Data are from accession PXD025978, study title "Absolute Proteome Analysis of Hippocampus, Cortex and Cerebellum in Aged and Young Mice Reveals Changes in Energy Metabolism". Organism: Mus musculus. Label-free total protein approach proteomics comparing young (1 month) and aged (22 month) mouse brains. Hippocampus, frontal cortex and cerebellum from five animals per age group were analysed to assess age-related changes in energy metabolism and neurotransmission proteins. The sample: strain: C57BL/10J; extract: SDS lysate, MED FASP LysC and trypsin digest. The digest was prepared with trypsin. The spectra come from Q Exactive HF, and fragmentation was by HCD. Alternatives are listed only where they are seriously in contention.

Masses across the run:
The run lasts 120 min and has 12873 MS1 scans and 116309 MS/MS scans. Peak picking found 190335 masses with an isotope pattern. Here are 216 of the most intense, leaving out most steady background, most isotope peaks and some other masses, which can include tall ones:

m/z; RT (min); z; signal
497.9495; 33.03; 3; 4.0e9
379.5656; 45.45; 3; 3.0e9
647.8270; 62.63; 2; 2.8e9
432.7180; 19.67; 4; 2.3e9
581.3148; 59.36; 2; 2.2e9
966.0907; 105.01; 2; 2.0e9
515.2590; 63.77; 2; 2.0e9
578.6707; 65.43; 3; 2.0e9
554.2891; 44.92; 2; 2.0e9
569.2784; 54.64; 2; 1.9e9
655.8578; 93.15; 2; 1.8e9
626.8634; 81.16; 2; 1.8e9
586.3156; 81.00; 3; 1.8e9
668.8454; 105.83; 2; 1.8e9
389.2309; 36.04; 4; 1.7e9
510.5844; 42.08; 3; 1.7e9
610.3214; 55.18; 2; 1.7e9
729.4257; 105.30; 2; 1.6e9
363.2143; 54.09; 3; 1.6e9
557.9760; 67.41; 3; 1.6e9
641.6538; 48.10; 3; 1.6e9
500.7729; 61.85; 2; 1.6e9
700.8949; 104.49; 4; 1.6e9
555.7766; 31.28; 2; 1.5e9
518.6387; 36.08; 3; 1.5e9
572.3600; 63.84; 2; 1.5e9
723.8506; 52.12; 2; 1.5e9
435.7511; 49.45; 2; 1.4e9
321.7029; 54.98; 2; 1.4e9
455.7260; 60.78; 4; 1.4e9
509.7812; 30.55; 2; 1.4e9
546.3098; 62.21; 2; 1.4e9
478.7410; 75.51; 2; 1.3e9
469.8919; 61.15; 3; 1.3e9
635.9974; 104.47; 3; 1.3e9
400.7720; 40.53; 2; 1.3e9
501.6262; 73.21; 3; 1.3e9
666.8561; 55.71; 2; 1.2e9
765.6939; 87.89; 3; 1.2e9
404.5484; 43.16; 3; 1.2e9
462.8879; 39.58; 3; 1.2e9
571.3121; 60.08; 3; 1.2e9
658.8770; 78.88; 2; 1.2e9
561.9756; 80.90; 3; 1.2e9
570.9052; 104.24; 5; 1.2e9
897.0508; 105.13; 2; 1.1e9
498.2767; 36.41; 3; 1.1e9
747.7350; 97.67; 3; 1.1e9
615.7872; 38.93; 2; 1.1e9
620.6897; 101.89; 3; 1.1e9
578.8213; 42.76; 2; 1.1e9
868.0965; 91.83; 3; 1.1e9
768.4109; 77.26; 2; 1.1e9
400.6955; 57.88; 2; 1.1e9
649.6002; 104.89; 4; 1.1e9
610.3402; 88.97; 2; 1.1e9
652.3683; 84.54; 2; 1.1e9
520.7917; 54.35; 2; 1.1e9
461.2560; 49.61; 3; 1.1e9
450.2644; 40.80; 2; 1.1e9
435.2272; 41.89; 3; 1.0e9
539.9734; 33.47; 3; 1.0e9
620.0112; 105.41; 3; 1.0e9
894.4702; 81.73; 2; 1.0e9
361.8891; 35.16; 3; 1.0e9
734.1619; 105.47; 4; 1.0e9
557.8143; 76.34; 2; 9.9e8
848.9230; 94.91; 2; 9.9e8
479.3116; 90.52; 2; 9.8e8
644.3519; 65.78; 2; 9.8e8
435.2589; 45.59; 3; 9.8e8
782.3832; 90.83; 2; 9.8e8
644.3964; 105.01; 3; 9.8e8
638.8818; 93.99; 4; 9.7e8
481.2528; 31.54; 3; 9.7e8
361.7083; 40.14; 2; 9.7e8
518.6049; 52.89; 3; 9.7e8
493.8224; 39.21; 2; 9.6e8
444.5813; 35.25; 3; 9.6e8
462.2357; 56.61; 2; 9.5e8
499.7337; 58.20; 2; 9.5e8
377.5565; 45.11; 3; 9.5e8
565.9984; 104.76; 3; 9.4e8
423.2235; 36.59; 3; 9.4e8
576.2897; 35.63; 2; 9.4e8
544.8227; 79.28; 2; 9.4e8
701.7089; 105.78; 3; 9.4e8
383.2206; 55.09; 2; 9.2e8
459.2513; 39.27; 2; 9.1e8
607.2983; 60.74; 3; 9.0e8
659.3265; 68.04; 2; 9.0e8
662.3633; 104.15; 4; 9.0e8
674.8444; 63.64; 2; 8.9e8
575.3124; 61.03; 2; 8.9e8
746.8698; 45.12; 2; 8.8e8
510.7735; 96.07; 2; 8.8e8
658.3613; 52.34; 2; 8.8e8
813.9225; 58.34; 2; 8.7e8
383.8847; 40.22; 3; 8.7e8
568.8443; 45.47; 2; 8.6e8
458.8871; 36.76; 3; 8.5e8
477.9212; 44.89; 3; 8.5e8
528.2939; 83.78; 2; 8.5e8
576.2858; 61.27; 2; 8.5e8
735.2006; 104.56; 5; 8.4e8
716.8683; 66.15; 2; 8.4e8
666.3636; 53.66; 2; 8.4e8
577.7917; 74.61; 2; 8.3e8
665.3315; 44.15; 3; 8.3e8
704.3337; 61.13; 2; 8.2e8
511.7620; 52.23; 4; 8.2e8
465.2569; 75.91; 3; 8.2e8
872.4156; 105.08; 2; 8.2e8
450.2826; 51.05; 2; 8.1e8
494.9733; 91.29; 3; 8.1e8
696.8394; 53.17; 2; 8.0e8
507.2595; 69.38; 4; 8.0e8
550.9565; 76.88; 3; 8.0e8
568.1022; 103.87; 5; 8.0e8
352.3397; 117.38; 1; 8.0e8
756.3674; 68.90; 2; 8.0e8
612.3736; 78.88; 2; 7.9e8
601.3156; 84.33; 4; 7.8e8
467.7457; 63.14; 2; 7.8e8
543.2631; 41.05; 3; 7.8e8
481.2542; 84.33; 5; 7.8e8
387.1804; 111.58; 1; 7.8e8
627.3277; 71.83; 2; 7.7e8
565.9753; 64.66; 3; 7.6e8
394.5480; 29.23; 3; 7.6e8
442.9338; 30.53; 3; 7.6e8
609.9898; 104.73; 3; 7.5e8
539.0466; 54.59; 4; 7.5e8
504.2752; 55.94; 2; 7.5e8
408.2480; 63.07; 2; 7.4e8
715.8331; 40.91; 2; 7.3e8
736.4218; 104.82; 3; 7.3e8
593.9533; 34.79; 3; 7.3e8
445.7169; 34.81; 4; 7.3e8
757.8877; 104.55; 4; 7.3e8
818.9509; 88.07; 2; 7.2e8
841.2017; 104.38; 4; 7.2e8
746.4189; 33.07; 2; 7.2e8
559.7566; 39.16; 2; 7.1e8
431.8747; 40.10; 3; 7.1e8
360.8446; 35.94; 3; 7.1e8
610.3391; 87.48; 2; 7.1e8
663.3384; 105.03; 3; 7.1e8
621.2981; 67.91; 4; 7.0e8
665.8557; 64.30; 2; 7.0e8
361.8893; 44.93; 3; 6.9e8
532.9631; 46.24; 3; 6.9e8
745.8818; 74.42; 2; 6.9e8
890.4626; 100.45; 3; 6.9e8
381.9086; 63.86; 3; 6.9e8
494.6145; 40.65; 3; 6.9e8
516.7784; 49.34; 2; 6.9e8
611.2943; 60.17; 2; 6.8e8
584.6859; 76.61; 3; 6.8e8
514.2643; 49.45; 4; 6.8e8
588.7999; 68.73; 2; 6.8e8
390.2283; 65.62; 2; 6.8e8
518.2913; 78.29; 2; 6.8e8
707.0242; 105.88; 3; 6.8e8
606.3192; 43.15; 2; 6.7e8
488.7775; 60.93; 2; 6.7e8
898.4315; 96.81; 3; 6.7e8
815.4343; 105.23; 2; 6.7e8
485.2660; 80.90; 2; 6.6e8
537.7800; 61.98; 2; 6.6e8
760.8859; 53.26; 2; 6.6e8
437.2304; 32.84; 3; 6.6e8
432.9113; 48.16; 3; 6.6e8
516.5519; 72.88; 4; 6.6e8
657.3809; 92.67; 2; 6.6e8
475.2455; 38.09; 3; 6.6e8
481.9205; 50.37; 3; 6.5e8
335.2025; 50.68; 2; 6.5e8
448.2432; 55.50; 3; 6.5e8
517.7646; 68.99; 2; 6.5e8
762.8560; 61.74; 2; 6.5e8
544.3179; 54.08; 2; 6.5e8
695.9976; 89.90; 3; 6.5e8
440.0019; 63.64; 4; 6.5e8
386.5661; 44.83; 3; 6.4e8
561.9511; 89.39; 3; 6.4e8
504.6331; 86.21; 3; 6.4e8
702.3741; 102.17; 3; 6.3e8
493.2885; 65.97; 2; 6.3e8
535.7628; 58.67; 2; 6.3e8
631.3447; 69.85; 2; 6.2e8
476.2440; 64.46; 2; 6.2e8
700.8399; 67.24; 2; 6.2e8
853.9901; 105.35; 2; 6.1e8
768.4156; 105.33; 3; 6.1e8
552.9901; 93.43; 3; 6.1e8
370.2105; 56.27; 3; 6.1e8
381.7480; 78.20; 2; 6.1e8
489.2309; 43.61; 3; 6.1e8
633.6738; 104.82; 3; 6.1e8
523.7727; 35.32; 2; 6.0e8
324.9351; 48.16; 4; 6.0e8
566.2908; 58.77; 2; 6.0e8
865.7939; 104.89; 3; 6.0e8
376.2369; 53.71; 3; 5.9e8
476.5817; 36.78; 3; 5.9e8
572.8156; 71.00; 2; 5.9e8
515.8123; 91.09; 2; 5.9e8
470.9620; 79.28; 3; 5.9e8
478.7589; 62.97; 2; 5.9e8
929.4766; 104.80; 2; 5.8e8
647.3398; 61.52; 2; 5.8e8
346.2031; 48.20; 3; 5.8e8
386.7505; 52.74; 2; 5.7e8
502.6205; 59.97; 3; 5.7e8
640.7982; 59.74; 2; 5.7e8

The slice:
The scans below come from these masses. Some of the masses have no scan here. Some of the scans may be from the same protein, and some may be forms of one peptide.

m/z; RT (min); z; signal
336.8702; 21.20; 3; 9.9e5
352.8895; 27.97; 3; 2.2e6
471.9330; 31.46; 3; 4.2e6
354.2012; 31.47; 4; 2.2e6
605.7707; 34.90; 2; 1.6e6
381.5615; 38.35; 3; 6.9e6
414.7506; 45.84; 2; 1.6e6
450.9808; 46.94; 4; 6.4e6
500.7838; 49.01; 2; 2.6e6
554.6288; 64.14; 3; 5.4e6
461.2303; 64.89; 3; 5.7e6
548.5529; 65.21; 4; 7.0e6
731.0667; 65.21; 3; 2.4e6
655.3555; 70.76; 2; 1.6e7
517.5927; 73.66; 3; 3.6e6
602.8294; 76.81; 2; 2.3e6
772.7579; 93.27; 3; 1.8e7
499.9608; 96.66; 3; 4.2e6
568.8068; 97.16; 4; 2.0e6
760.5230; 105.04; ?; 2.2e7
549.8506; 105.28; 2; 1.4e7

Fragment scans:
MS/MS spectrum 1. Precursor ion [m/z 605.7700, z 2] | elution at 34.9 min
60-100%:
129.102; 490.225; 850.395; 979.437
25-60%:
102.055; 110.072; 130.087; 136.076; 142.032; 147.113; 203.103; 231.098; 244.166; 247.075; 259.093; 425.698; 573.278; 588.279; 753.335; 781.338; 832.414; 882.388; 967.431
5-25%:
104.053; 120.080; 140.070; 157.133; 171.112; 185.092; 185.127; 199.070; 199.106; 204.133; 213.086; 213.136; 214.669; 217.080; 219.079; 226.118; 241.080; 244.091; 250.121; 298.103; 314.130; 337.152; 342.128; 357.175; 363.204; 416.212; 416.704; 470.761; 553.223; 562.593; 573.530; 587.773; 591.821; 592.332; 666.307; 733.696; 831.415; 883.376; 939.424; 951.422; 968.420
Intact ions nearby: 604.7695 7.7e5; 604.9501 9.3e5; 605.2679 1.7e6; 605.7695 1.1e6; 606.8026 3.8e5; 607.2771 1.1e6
Proposed sequence: TEPTDISESCK picked at isotope +1 [confident, 99%]
Source protein: E3 ubiquitin-protein ligase TRIM33 (Trim33, Q99PP7)
Peak labels: E immonium = 102.055, y1-H2O = 129.102, y1-NH3 = 130.087, y1 = 147.113, a2 = 203.103, b2-H2O = 213.086, b2 = 231.098, y2 = 250.121, y3 = 337.152, y9^2+ = 490.225, y5 = 553.223, y6 = 666.307, y7 = 781.338, y8 = 882.388, y9 = 979.437

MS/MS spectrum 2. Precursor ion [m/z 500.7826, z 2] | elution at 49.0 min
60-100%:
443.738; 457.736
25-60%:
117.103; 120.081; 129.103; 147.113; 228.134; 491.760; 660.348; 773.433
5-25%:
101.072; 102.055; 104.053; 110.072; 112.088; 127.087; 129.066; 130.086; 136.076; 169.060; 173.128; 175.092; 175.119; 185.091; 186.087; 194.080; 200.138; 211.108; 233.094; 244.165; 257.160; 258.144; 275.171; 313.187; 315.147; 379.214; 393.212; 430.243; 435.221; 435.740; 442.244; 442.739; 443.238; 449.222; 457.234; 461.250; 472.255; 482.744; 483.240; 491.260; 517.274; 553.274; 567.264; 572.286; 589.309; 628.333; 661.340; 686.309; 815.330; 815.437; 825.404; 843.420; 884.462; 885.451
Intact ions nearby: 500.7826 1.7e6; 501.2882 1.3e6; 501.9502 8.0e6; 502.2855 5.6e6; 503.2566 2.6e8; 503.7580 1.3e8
Proposed sequence: VQLAQWQK [confident, 99%]
Source protein: Cytochrome c oxidase assembly factor 3 homolog, mitochondrial (Coa3, Q9D2R6)
Peak labels: Q immonium = 101.072, y1-H2O = 129.103, y1-NH3 = 130.086, y1 = 147.113, a2 = 200.138, b2-NH3 = 211.108, b2 = 228.134, y2-H2O = 257.160, y2-NH3 = 258.144, y2 = 275.171, int QLA = 313.187, y7-NH3^2+ = 442.739, y3-H2O = 443.238, y3 = 461.250, y4-NH3 = 572.286, y4 = 589.309, y5 = 660.348, y6 = 773.433, y7-NH3 = 884.462

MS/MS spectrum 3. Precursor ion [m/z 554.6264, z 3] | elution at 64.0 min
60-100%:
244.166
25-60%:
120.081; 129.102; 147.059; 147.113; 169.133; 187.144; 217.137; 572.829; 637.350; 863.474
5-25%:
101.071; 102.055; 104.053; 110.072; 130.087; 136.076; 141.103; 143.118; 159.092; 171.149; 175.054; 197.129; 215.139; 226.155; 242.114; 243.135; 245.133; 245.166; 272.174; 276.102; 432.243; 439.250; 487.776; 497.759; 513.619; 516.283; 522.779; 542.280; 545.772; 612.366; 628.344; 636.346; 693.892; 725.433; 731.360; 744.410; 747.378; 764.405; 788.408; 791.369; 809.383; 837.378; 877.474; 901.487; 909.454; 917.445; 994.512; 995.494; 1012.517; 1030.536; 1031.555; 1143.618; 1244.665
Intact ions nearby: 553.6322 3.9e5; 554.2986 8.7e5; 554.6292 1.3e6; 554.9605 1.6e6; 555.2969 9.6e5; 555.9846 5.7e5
Proposed sequence: ACTLELGPHQSPALPK [confident, 99%]
Source protein: FERM, ARHGEF and pleckstrin domain-containing protein 1 (Farp1, F8VPU2)
Peak labels: Q immonium = 101.071, E immonium = 102.055, H immonium = 110.072, y1-H2O = 129.102, y1-NH3 = 130.087, a2 = 147.059, y1 = 147.113, b2 = 175.054, int TL-CO = 187.144, int TL-H2O = 197.129, int TL = 215.139, y2-H2O = 226.155, int LE = 243.135, y2 = 244.166, b3 = 276.102, y8^2+ = 439.250, y9^2+ = 487.776, y10^2+ = 516.283, y11^2+ = 572.829, y6 = 612.366, y12-H2O^2+ = 628.344, y12^2+ = 637.350, y13^2+ = 693.892, y14^2+ = 744.410, y10 = 1031.555

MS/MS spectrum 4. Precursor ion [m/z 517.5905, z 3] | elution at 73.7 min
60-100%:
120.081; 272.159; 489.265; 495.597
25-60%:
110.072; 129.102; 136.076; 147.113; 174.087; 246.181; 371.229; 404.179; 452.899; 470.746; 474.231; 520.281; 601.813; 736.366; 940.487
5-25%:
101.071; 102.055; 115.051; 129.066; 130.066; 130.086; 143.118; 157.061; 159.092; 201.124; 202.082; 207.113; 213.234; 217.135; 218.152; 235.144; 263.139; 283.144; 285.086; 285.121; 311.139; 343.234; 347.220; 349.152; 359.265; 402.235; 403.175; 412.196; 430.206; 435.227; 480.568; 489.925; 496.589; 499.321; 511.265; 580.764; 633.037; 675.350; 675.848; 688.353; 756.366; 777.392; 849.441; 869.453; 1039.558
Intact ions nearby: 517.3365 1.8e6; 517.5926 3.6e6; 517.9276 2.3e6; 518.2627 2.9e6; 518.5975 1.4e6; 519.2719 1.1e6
Proposed sequence: NSFYVALERVSHE [confident, 99%]
Source protein: Guanine nucleotide exchange factor MSS4 (Rabif, Q91X96)
Peak labels: E immonium = 102.055, H immonium = 110.072, F immonium = 120.081, Y immonium = 136.076, a2 = 174.087, b2 = 202.082, y2 = 285.121, b3 = 349.152, y7^2+ = 435.227, y8^2+ = 470.746, y9^2+ = 520.281, y10^2+ = 601.813, y11^2+ = 675.350, y11^2+ isotope = 675.848, y6 = 756.366, b7-H2O = 777.392, y7 = 869.453, y8 = 940.487, y9 = 1039.558

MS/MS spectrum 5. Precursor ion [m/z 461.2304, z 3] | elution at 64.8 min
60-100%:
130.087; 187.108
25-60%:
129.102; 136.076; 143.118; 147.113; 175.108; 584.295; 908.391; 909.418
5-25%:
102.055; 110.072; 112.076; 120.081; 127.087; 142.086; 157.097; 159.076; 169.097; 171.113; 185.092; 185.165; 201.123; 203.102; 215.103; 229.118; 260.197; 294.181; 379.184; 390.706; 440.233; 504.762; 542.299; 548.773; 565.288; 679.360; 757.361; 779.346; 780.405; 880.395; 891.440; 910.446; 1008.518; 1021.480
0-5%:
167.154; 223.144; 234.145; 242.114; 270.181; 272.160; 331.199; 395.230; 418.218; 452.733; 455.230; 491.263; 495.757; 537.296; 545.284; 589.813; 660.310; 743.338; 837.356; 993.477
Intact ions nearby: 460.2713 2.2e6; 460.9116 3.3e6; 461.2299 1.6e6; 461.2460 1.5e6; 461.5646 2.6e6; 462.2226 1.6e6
Proposed sequence: DVADRWYSEIK [confident, 99%]
Source protein: Golgi-associated plant pathogenesis-related protein 1 (Glipr2, Q9CYL5)
Peak labels: E immonium = 102.055, y1-H2O = 129.102, y1-NH3 = 130.087, Y immonium = 136.076, y1 = 147.113, a2 = 187.108, b2 = 215.103, y2 = 260.197, precursor-H2O^3+ = 455.230, y7^2+ = 491.263, y8^2+ = 548.773, y9^2+ = 584.295
Probably co-isolated: TTGIVETHFTFK (3+), giving b2 = 203.102, y2 = 294.181, y3 = 395.230, y4 = 542.299, y5 = 679.360, y6 = 780.405, y8 = 1008.518

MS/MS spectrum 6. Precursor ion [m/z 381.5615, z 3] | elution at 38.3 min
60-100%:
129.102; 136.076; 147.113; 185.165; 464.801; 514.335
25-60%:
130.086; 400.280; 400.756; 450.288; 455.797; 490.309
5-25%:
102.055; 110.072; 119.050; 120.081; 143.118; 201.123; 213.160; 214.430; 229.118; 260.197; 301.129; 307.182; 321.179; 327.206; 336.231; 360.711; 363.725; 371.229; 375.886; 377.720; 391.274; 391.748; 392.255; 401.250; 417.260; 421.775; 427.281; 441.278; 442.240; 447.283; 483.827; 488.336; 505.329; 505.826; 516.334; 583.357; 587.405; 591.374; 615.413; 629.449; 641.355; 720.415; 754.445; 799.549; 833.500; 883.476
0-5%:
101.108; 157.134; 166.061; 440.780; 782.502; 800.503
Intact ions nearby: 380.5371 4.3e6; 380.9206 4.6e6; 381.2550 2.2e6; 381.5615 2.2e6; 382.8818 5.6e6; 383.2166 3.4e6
Proposed sequence: YHRALLELK [confident, 99%]
Source protein: Tetratricopeptide repeat protein 9A (Ttc9, Q3V038)
Peak labels: K immonium = 101.108, E immonium = 102.055, H immonium = 110.072, y1-H2O = 129.102, y1-NH3 = 130.086, Y immonium = 136.076, y1 = 147.113, b3^2+ = 229.118, y2 = 260.197, b2 = 301.129, b5^2+ = 321.179, y8^3+ = 327.206, y3-H2O = 371.229, precursor-NH3^3+ = 375.886, b6^2+ = 377.720, y7^2+ = 421.775, b7^2+ = 442.240, y8^2+ = 490.309, y5 = 615.413, b5 = 641.355, b6 = 754.445, b7 = 883.476

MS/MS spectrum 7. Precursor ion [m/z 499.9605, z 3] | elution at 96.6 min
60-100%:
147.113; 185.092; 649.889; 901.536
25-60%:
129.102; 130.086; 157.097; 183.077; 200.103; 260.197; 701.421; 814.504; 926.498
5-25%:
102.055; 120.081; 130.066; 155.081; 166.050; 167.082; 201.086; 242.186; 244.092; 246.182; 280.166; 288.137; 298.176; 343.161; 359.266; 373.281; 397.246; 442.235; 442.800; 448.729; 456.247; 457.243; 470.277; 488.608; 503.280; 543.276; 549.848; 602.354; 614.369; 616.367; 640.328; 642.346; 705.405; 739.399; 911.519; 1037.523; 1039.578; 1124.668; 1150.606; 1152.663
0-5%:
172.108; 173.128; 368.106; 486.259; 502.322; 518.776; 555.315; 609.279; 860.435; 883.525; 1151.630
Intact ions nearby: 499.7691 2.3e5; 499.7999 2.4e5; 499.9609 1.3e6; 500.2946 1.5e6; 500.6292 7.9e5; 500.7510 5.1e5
Proposed sequence: AQAEVDRLLEILK [confident, 99%]
Source protein: ERC protein 2 (Erc2, Q6PH08)
Peak labels: E immonium = 102.055, y1-H2O = 129.102, y1-NH3 = 130.086, y1 = 147.113, a2 = 172.108, b2-NH3 = 183.077, b2 = 200.103, y2-H2O = 242.186, y2 = 260.197, y3 = 373.281, b8^2+ = 442.235, y7^2+ = 442.800, y4 = 502.322, y9^2+ = 549.848, y10^2+ = 614.369, y11^2+ = 649.889, y12-NH3^2+ = 705.405

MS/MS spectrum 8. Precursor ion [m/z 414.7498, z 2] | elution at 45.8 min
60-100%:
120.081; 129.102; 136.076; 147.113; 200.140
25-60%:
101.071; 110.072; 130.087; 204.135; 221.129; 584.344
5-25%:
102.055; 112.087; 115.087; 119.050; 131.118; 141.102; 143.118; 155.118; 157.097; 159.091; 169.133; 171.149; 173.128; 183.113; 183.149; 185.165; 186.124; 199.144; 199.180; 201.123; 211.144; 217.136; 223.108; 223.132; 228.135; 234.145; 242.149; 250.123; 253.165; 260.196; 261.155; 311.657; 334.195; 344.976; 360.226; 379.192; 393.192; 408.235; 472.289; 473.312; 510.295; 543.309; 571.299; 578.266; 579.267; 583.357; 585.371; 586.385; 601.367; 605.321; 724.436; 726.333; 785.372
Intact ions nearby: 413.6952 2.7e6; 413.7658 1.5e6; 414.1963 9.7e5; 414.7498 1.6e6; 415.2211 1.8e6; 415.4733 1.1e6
Proposed sequence: NLQLGVGK [confident, 99%]
Source protein: Multiple C2 and transmembrane domain-containing protein 1 (Mctp1, E9PV86)
Peak labels: Q immonium = 101.071, y1-H2O = 129.102, y1-NH3 = 130.087, y1 = 147.113, y2-H2O = 186.124, a2 = 200.140, y2 = 204.135, b2 = 228.135, y4 = 360.226, y5 = 473.312, y6-NH3 = 584.344, y6 = 601.367

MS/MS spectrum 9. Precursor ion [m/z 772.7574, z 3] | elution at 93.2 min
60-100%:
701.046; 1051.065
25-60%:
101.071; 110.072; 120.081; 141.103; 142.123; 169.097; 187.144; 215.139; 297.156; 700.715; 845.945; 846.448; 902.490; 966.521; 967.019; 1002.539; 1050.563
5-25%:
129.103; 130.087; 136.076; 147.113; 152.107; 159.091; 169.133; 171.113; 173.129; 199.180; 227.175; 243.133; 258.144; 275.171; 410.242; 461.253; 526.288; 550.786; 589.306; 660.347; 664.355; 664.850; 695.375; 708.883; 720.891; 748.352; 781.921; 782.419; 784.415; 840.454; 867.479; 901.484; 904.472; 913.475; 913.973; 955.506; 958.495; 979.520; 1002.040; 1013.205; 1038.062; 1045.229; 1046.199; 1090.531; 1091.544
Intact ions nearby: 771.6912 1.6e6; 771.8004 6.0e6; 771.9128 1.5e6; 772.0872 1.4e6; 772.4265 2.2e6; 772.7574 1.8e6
Proposed sequence: LTPAQLQFMRQVQLAQWQK picked at isotope +2 [confident, 99%]
Source protein: Cytochrome c oxidase assembly factor 3 homolog, mitochondrial (Coa3, Q9D2R6)
Peak labels: Q immonium = 101.071, F immonium = 120.081, y1-H2O = 129.103, y1-NH3 = 130.087, y1 = 147.113, W immonium = 159.091, a2 = 187.144, b2 = 215.139, y2-NH3 = 258.144, y2 = 275.171, int PAQ = 297.156, int PAQL = 410.242, y3 = 461.253, y4 = 589.306, y5 = 660.347, y17^3+ = 700.715, y17^3+ isotope = 701.046, y12^2+ = 781.921, y12^2+ isotope = 782.419, y13^2+ = 845.945, y13^2+ isotope = 846.448, y7 = 901.484, y14^2+ = 902.490, y15^2+ = 966.521, y15^2+ isotope = 967.019, y16^2+ = 1002.040, y16^2+ isotope = 1002.539, y17^2+ = 1050.563, y17^2+ isotope = 1051.065

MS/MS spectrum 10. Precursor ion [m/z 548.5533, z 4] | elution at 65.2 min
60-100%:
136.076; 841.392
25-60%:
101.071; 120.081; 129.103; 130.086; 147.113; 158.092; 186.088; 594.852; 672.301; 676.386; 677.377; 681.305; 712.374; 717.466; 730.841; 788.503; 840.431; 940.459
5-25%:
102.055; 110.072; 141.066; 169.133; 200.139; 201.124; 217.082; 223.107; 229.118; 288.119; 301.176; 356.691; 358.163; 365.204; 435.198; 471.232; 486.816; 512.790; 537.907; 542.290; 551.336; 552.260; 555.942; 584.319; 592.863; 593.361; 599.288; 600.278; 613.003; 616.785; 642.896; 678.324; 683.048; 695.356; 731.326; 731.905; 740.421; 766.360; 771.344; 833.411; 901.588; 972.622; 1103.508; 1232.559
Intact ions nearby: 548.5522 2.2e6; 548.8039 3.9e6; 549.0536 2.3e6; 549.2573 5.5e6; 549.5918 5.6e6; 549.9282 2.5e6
Proposed sequence: LNREAQQYSEALASTRILK [confident, 99%]
Source protein: Golgi-associated plant pathogenesis-related protein 1 (Glipr2, Q9CYL5)
Peak labels: Q immonium = 101.071, E immonium = 102.055, y1-H2O = 129.103, y1-NH3 = 130.086, Y immonium = 136.076, y1 = 147.113, a2 = 200.139, int SEA = 288.119, b6^2+ = 356.691, int NREA = 471.232, y9^2+ = 486.816, y10^2+ = 551.336, b5 = 584.319, y11^2+ = 594.852, y12^2+ = 676.386, b6-NH3 = 695.356, b6 = 712.374, y6 = 717.466, y13-NH3^2+ = 731.905, y13^2+ = 740.421, y7 = 788.503, b7 = 840.431, y8 = 901.588, y9 = 972.622
Probably co-isolated: NAVEEYVYEMRDK (3+), giving b2 = 186.088, y5 = 678.324, y6 = 841.392, y7 = 940.459, y9 = 1232.559

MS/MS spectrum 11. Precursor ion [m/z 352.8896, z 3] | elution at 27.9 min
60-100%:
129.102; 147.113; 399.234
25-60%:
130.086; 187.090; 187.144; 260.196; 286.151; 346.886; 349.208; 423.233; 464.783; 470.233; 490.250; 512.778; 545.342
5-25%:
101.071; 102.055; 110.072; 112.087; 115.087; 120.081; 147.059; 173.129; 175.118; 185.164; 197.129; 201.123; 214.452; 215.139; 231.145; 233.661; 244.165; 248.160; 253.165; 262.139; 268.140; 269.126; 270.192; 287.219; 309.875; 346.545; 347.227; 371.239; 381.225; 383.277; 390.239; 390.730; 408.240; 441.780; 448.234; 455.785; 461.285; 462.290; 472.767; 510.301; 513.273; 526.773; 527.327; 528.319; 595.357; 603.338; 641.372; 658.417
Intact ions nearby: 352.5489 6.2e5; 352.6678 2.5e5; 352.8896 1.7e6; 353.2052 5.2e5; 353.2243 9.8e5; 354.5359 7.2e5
Proposed sequence: ERIIERLK [confident, 99%]
Source protein: ERC protein 2 (Erc2, Q6PH08)
Peak labels: a1 = 102.055, R-NH3 immonium = 112.087, y1-H2O = 129.102, y1-NH3 = 130.086, y1 = 147.113, y2 = 260.196, b2-H2O = 268.140, b2-NH3 = 269.126, b2 = 286.151, y7^3+ = 309.875, precursor-H2O^3+ = 346.886, a3 = 371.239, b3-H2O = 381.225, int RII = 383.277, b3 = 399.234, b7^2+ = 455.785, y4-H2O = 527.327, y4-NH3 = 528.319, y4 = 545.342, b5 = 641.372, y5 = 658.417

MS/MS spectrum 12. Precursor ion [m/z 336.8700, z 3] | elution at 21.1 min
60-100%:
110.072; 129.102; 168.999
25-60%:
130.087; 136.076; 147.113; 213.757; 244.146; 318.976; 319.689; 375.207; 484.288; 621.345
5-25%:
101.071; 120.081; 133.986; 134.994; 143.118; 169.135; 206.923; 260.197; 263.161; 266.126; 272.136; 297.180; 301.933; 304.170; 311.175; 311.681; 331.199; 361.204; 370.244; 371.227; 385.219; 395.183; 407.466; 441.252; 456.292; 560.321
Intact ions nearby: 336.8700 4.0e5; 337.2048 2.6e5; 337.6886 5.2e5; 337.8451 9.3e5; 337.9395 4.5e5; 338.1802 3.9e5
Proposed sequence: DRLVHQLK [confident, 99%]
Source protein: ERC protein 2 (Erc2, Q6PH08)
Peak labels: Q immonium = 101.071, H immonium = 110.072, y1-H2O = 129.102, y1-NH3 = 130.087, y1 = 147.113, y2 = 260.197, y4^2+ = 263.161, int HQ = 266.126, b2 = 272.136, b5^2+ = 311.175, y3-H2O = 370.244, y3-NH3 = 371.227, b6^2+ = 375.207, b3 = 385.219, a4 = 456.292, b4 = 484.288, b5 = 621.345

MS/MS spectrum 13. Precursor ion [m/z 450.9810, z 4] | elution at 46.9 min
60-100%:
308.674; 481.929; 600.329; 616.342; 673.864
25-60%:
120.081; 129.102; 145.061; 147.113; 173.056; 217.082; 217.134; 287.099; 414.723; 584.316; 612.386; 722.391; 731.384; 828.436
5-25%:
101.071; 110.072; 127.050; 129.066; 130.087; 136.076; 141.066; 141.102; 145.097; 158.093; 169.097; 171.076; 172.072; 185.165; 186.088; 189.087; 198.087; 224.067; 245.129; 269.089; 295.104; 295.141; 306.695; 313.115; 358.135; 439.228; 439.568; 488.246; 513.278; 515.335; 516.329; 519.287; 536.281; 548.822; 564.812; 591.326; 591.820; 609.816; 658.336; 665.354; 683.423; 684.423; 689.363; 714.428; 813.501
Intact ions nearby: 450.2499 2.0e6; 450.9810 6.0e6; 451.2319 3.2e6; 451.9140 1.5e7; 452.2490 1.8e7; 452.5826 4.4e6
Proposed sequence: N[Deamidated]GNAPFAQRIDPSREK [likely, 80%]; or NGN[Deamidated]APFAQRIDPSREK [unlikely, 15%]
Source protein: Cytochrome c oxidase assembly factor 3 homolog, mitochondrial (Coa3, Q9D2R6)
Peak labels, taking the likeliest candidate: Q immonium = 101.071, F immonium = 120.081, y1-H2O = 129.102, y1-NH3 = 130.087, int AP-CO = 141.102, a2 = 145.061, y1 = 147.113, int NA-CO = 158.093, int AP = 169.097, int GN = 172.072, b2 = 173.056, int NA = 186.088, int PF-CO = 217.134, int PF = 245.129, b3-H2O = 269.089, b3 = 287.099, y5^2+ = 308.674, b4 = 358.135, y12^3+ = 481.929, int QRID = 513.278, y4 = 519.287, y9^2+ = 564.812, y10-H2O^2+ = 591.326, y10-NH3^2+ = 591.820, y10^2+ = 600.329, y5 = 616.342, y11-NH3^2+ = 665.354, y11^2+ = 673.864, y12^2+ = 722.391

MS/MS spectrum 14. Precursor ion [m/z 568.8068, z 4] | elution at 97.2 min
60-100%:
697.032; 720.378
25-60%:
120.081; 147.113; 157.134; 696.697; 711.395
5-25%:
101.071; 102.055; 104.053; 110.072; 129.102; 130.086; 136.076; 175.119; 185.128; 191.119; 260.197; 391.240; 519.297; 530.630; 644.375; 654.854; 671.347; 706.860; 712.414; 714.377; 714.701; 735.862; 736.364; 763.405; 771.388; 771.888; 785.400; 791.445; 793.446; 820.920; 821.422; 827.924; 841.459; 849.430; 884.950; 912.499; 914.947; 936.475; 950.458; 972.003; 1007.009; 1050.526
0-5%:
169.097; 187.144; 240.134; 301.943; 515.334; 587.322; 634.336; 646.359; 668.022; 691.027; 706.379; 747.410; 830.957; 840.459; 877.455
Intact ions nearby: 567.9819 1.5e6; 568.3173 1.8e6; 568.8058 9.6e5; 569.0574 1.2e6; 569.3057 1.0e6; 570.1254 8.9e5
Proposed sequence: IASLERNIRDLEDEVQMLK [probable, 90%]
Source protein: ERC protein 2 (Erc2, Q6PH08)
Peak labels: Q immonium = 101.071, E immonium = 102.055, M immonium = 104.053, y1-H2O = 129.102, y1-NH3 = 130.086, y1 = 147.113, a2 = 157.134, b2 = 185.128, y2 = 260.197, y3 = 391.240, y4 = 519.297, y17^3+ = 696.697, y17^3+ isotope = 697.032, y18^3+ = 720.378, y6 = 747.410, b13^2+ = 763.405, b14^2+ = 827.924, b15^2+ = 877.455, b17^2+ = 1007.009

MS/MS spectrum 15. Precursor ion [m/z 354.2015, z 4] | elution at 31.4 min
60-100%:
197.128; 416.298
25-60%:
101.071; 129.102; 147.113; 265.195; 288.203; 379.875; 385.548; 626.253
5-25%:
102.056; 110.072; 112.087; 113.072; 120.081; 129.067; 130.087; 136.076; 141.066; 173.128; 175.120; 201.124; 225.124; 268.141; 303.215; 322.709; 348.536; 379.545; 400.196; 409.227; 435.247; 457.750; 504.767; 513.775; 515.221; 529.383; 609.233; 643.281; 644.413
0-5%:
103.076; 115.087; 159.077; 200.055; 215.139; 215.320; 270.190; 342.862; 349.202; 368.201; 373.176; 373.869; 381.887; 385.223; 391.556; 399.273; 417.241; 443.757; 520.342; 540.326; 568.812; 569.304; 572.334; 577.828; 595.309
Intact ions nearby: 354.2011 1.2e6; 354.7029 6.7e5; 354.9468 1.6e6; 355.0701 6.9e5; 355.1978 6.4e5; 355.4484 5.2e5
Proposed sequence: ELQRENDLLRK [confident, 99%]
Source protein: ERC protein 2 (Erc2, Q6PH08)
Peak labels: Q immonium = 101.071, a1 = 102.056, R-NH3 immonium = 112.087, y1-H2O = 129.102, y1-NH3 = 130.087, y1 = 147.113, a2 = 215.139, b2-H2O = 225.124, y4^2+ = 265.195, y2 = 303.215, y5^2+ = 322.709, y8^3+ = 348.536, y3-NH3 = 399.273, int REN = 400.196, y3 = 416.298, y7-H2O^2+ = 435.247, int REND = 515.221, y4 = 529.383, y5 = 644.413

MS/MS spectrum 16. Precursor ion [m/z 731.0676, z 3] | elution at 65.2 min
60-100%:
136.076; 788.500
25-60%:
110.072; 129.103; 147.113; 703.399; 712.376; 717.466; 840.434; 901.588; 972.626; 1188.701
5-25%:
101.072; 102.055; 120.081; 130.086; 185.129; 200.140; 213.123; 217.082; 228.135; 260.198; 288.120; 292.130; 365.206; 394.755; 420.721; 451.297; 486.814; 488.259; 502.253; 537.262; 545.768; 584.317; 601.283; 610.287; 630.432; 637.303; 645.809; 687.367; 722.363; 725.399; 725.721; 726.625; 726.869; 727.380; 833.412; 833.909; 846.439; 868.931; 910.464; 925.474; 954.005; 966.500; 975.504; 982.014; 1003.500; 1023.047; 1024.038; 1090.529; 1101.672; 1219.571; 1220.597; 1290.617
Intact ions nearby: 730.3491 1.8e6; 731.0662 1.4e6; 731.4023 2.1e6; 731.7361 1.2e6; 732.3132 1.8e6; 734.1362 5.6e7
Same neutral mass as scan 10, in a different charge state and at about the same time. The peaks in common include that scan's b6, b7, y1, y6, y7, y8, y9 and y9^2+.
Proposed sequence: LNREAQQYSEALASTRILK [confident, 99%]
Source protein: Golgi-associated plant pathogenesis-related protein 1 (Glipr2, Q9CYL5)
Peak labels: Q immonium = 101.072, E immonium = 102.055, y1-H2O = 129.103, y1-NH3 = 130.086, Y immonium = 136.076, y1 = 147.113, int AL = 185.129, a2 = 200.140, int SE = 217.082, b2 = 228.135, y2 = 260.198, int SEA = 288.120, int QY = 292.130, y7^2+ = 394.755, b7^2+ = 420.721, y8^2+ = 451.297, y9^2+ = 486.814, b8^2+ = 502.253, b9-NH3^2+ = 537.262, b9^2+ = 545.768, b5 = 584.317, b10-H2O^2+ = 601.283, b10^2+ = 610.287, y5 = 630.432, b11-NH3^2+ = 637.303, b11^2+ = 645.809, b6 = 712.376, y6 = 717.466, precursor-NH3^3+ = 725.399, y7 = 788.500, b7 = 840.434, y8 = 901.588, b17^2+ = 966.500, y9 = 972.626, a8 = 975.504, b8 = 1003.500, b18^2+ = 1023.047, b9 = 1090.529, y10 = 1101.672, y11 = 1188.701, b10 = 1219.571, b11 = 1290.617

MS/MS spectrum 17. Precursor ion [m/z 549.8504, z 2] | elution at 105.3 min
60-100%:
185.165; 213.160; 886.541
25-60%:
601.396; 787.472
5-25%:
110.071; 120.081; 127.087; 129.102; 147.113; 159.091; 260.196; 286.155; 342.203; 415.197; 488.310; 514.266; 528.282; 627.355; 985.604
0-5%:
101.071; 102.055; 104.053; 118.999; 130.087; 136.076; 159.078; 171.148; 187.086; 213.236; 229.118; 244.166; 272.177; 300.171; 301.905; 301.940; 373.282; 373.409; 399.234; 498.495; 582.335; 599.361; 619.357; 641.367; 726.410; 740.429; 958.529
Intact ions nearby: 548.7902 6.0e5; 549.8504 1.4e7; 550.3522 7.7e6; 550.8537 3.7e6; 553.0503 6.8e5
Proposed sequence: IVVWLDLLK [confident, 99%]
Source protein: FERM, ARHGEF and pleckstrin domain-containing protein 1 (Farp1, F8VPU2)
Peak labels: y1-H2O = 129.102, y1-NH3 = 130.087, y1 = 147.113, W immonium = 159.091, a2 = 185.165, b2 = 213.160, int LD = 229.118, y2 = 260.196, int WL-CO = 272.177, int VW = 286.155, int WL = 300.171, int LDL = 342.203, y3 = 373.282, int WLD = 415.197, y4 = 488.310, int VWLD = 514.266, int WLDL = 528.282, y5 = 601.396, b6 = 726.410, y6 = 787.472, y7 = 886.541, y8 = 985.604

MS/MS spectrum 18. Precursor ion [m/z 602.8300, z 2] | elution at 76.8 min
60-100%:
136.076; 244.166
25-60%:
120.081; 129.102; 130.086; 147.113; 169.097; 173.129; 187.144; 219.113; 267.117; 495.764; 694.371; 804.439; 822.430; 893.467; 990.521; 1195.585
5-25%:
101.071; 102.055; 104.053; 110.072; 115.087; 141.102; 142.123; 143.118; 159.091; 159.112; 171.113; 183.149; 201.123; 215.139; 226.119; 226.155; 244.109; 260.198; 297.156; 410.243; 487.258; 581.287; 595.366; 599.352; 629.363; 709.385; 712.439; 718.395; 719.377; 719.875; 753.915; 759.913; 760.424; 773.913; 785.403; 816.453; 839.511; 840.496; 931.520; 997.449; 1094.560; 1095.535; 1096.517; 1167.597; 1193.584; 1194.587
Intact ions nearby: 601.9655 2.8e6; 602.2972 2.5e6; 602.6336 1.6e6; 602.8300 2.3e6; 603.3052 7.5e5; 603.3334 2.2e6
Proposed sequence: LTPAQLQFMR [confident, 99%]
Source protein: Cytochrome c oxidase assembly factor 3 homolog, mitochondrial (Coa3, Q9D2R6)
Peak labels: Q immonium = 101.071, M immonium = 104.053, F immonium = 120.081, a2 = 187.144, b2 = 215.139, int PAQ = 297.156, int PAQL = 410.243, y8^2+ = 495.764, y4 = 581.287, y5 = 694.371, y6 = 822.430, y7 = 893.467, y8 = 990.521

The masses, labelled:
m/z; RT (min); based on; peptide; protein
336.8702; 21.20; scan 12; DRLVHQLK; Erc2
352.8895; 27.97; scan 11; ERIIERLK; Erc2
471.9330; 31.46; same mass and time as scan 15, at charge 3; ELQRENDLLRK; Erc2
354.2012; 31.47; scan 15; ELQRENDLLRK; Erc2
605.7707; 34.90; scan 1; TEPTDISESCK picked at isotope +1; Trim33
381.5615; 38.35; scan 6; YHRALLELK; Ttc9
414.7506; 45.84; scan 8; NLQLGVGK; Mctp1
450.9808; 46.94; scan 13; N[Deamidated]GNAPFAQRIDPSREK (site uncertain); Coa3
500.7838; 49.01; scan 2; VQLAQWQK; Coa3
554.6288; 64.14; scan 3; ACTLELGPHQSPALPK; Farp1
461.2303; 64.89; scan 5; DVADRWYSEIK; Glipr2
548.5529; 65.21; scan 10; LNREAQQYSEALASTRILK; Glipr2
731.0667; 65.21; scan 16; LNREAQQYSEALASTRILK; Glipr2
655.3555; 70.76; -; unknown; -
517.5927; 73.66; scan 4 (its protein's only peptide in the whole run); NSFYVALERVSHE; Rabif (rests on one peptide)
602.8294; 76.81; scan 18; LTPAQLQFMR; Coa3
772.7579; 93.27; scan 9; LTPAQLQFMRQVQLAQWQK picked at isotope +2; Coa3
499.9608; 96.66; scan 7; AQAEVDRLLEILK; Erc2
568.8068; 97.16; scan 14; IASLERNIRDLEDEVQMLK; Erc2
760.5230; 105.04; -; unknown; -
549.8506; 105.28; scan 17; IVVWLDLLK; Farp1

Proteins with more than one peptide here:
- Scans 2, 9, 13 and 18: 4 peptides of Cytochrome c oxidase assembly factor 3 homolog, mitochondrial (Coa3, Q9D2R6). These scans cover residues 14-48 of its 108 residues.
- Scans 3 and 17: 2 peptides of FERM, ARHGEF and pleckstrin domain-containing protein 1 (Farp1, F8VPU2). These scans cover residues 91-99 and 417-432 of its 1048 residues.
- Scans 5, 10 and 16: 2 peptides of Golgi-associated plant pathogenesis-related protein 1 (Glipr2, Q9CYL5). These scans cover residues 35-53 and 78-88 of its 154 residues.
- Scans 7, 11, 12, 14 and 15: 5 peptides of ERC protein 2 (Erc2, Q6PH08). These scans cover residues 156-166, 387-405, 594-601, 722-734 and 895-902 of its 957 residues.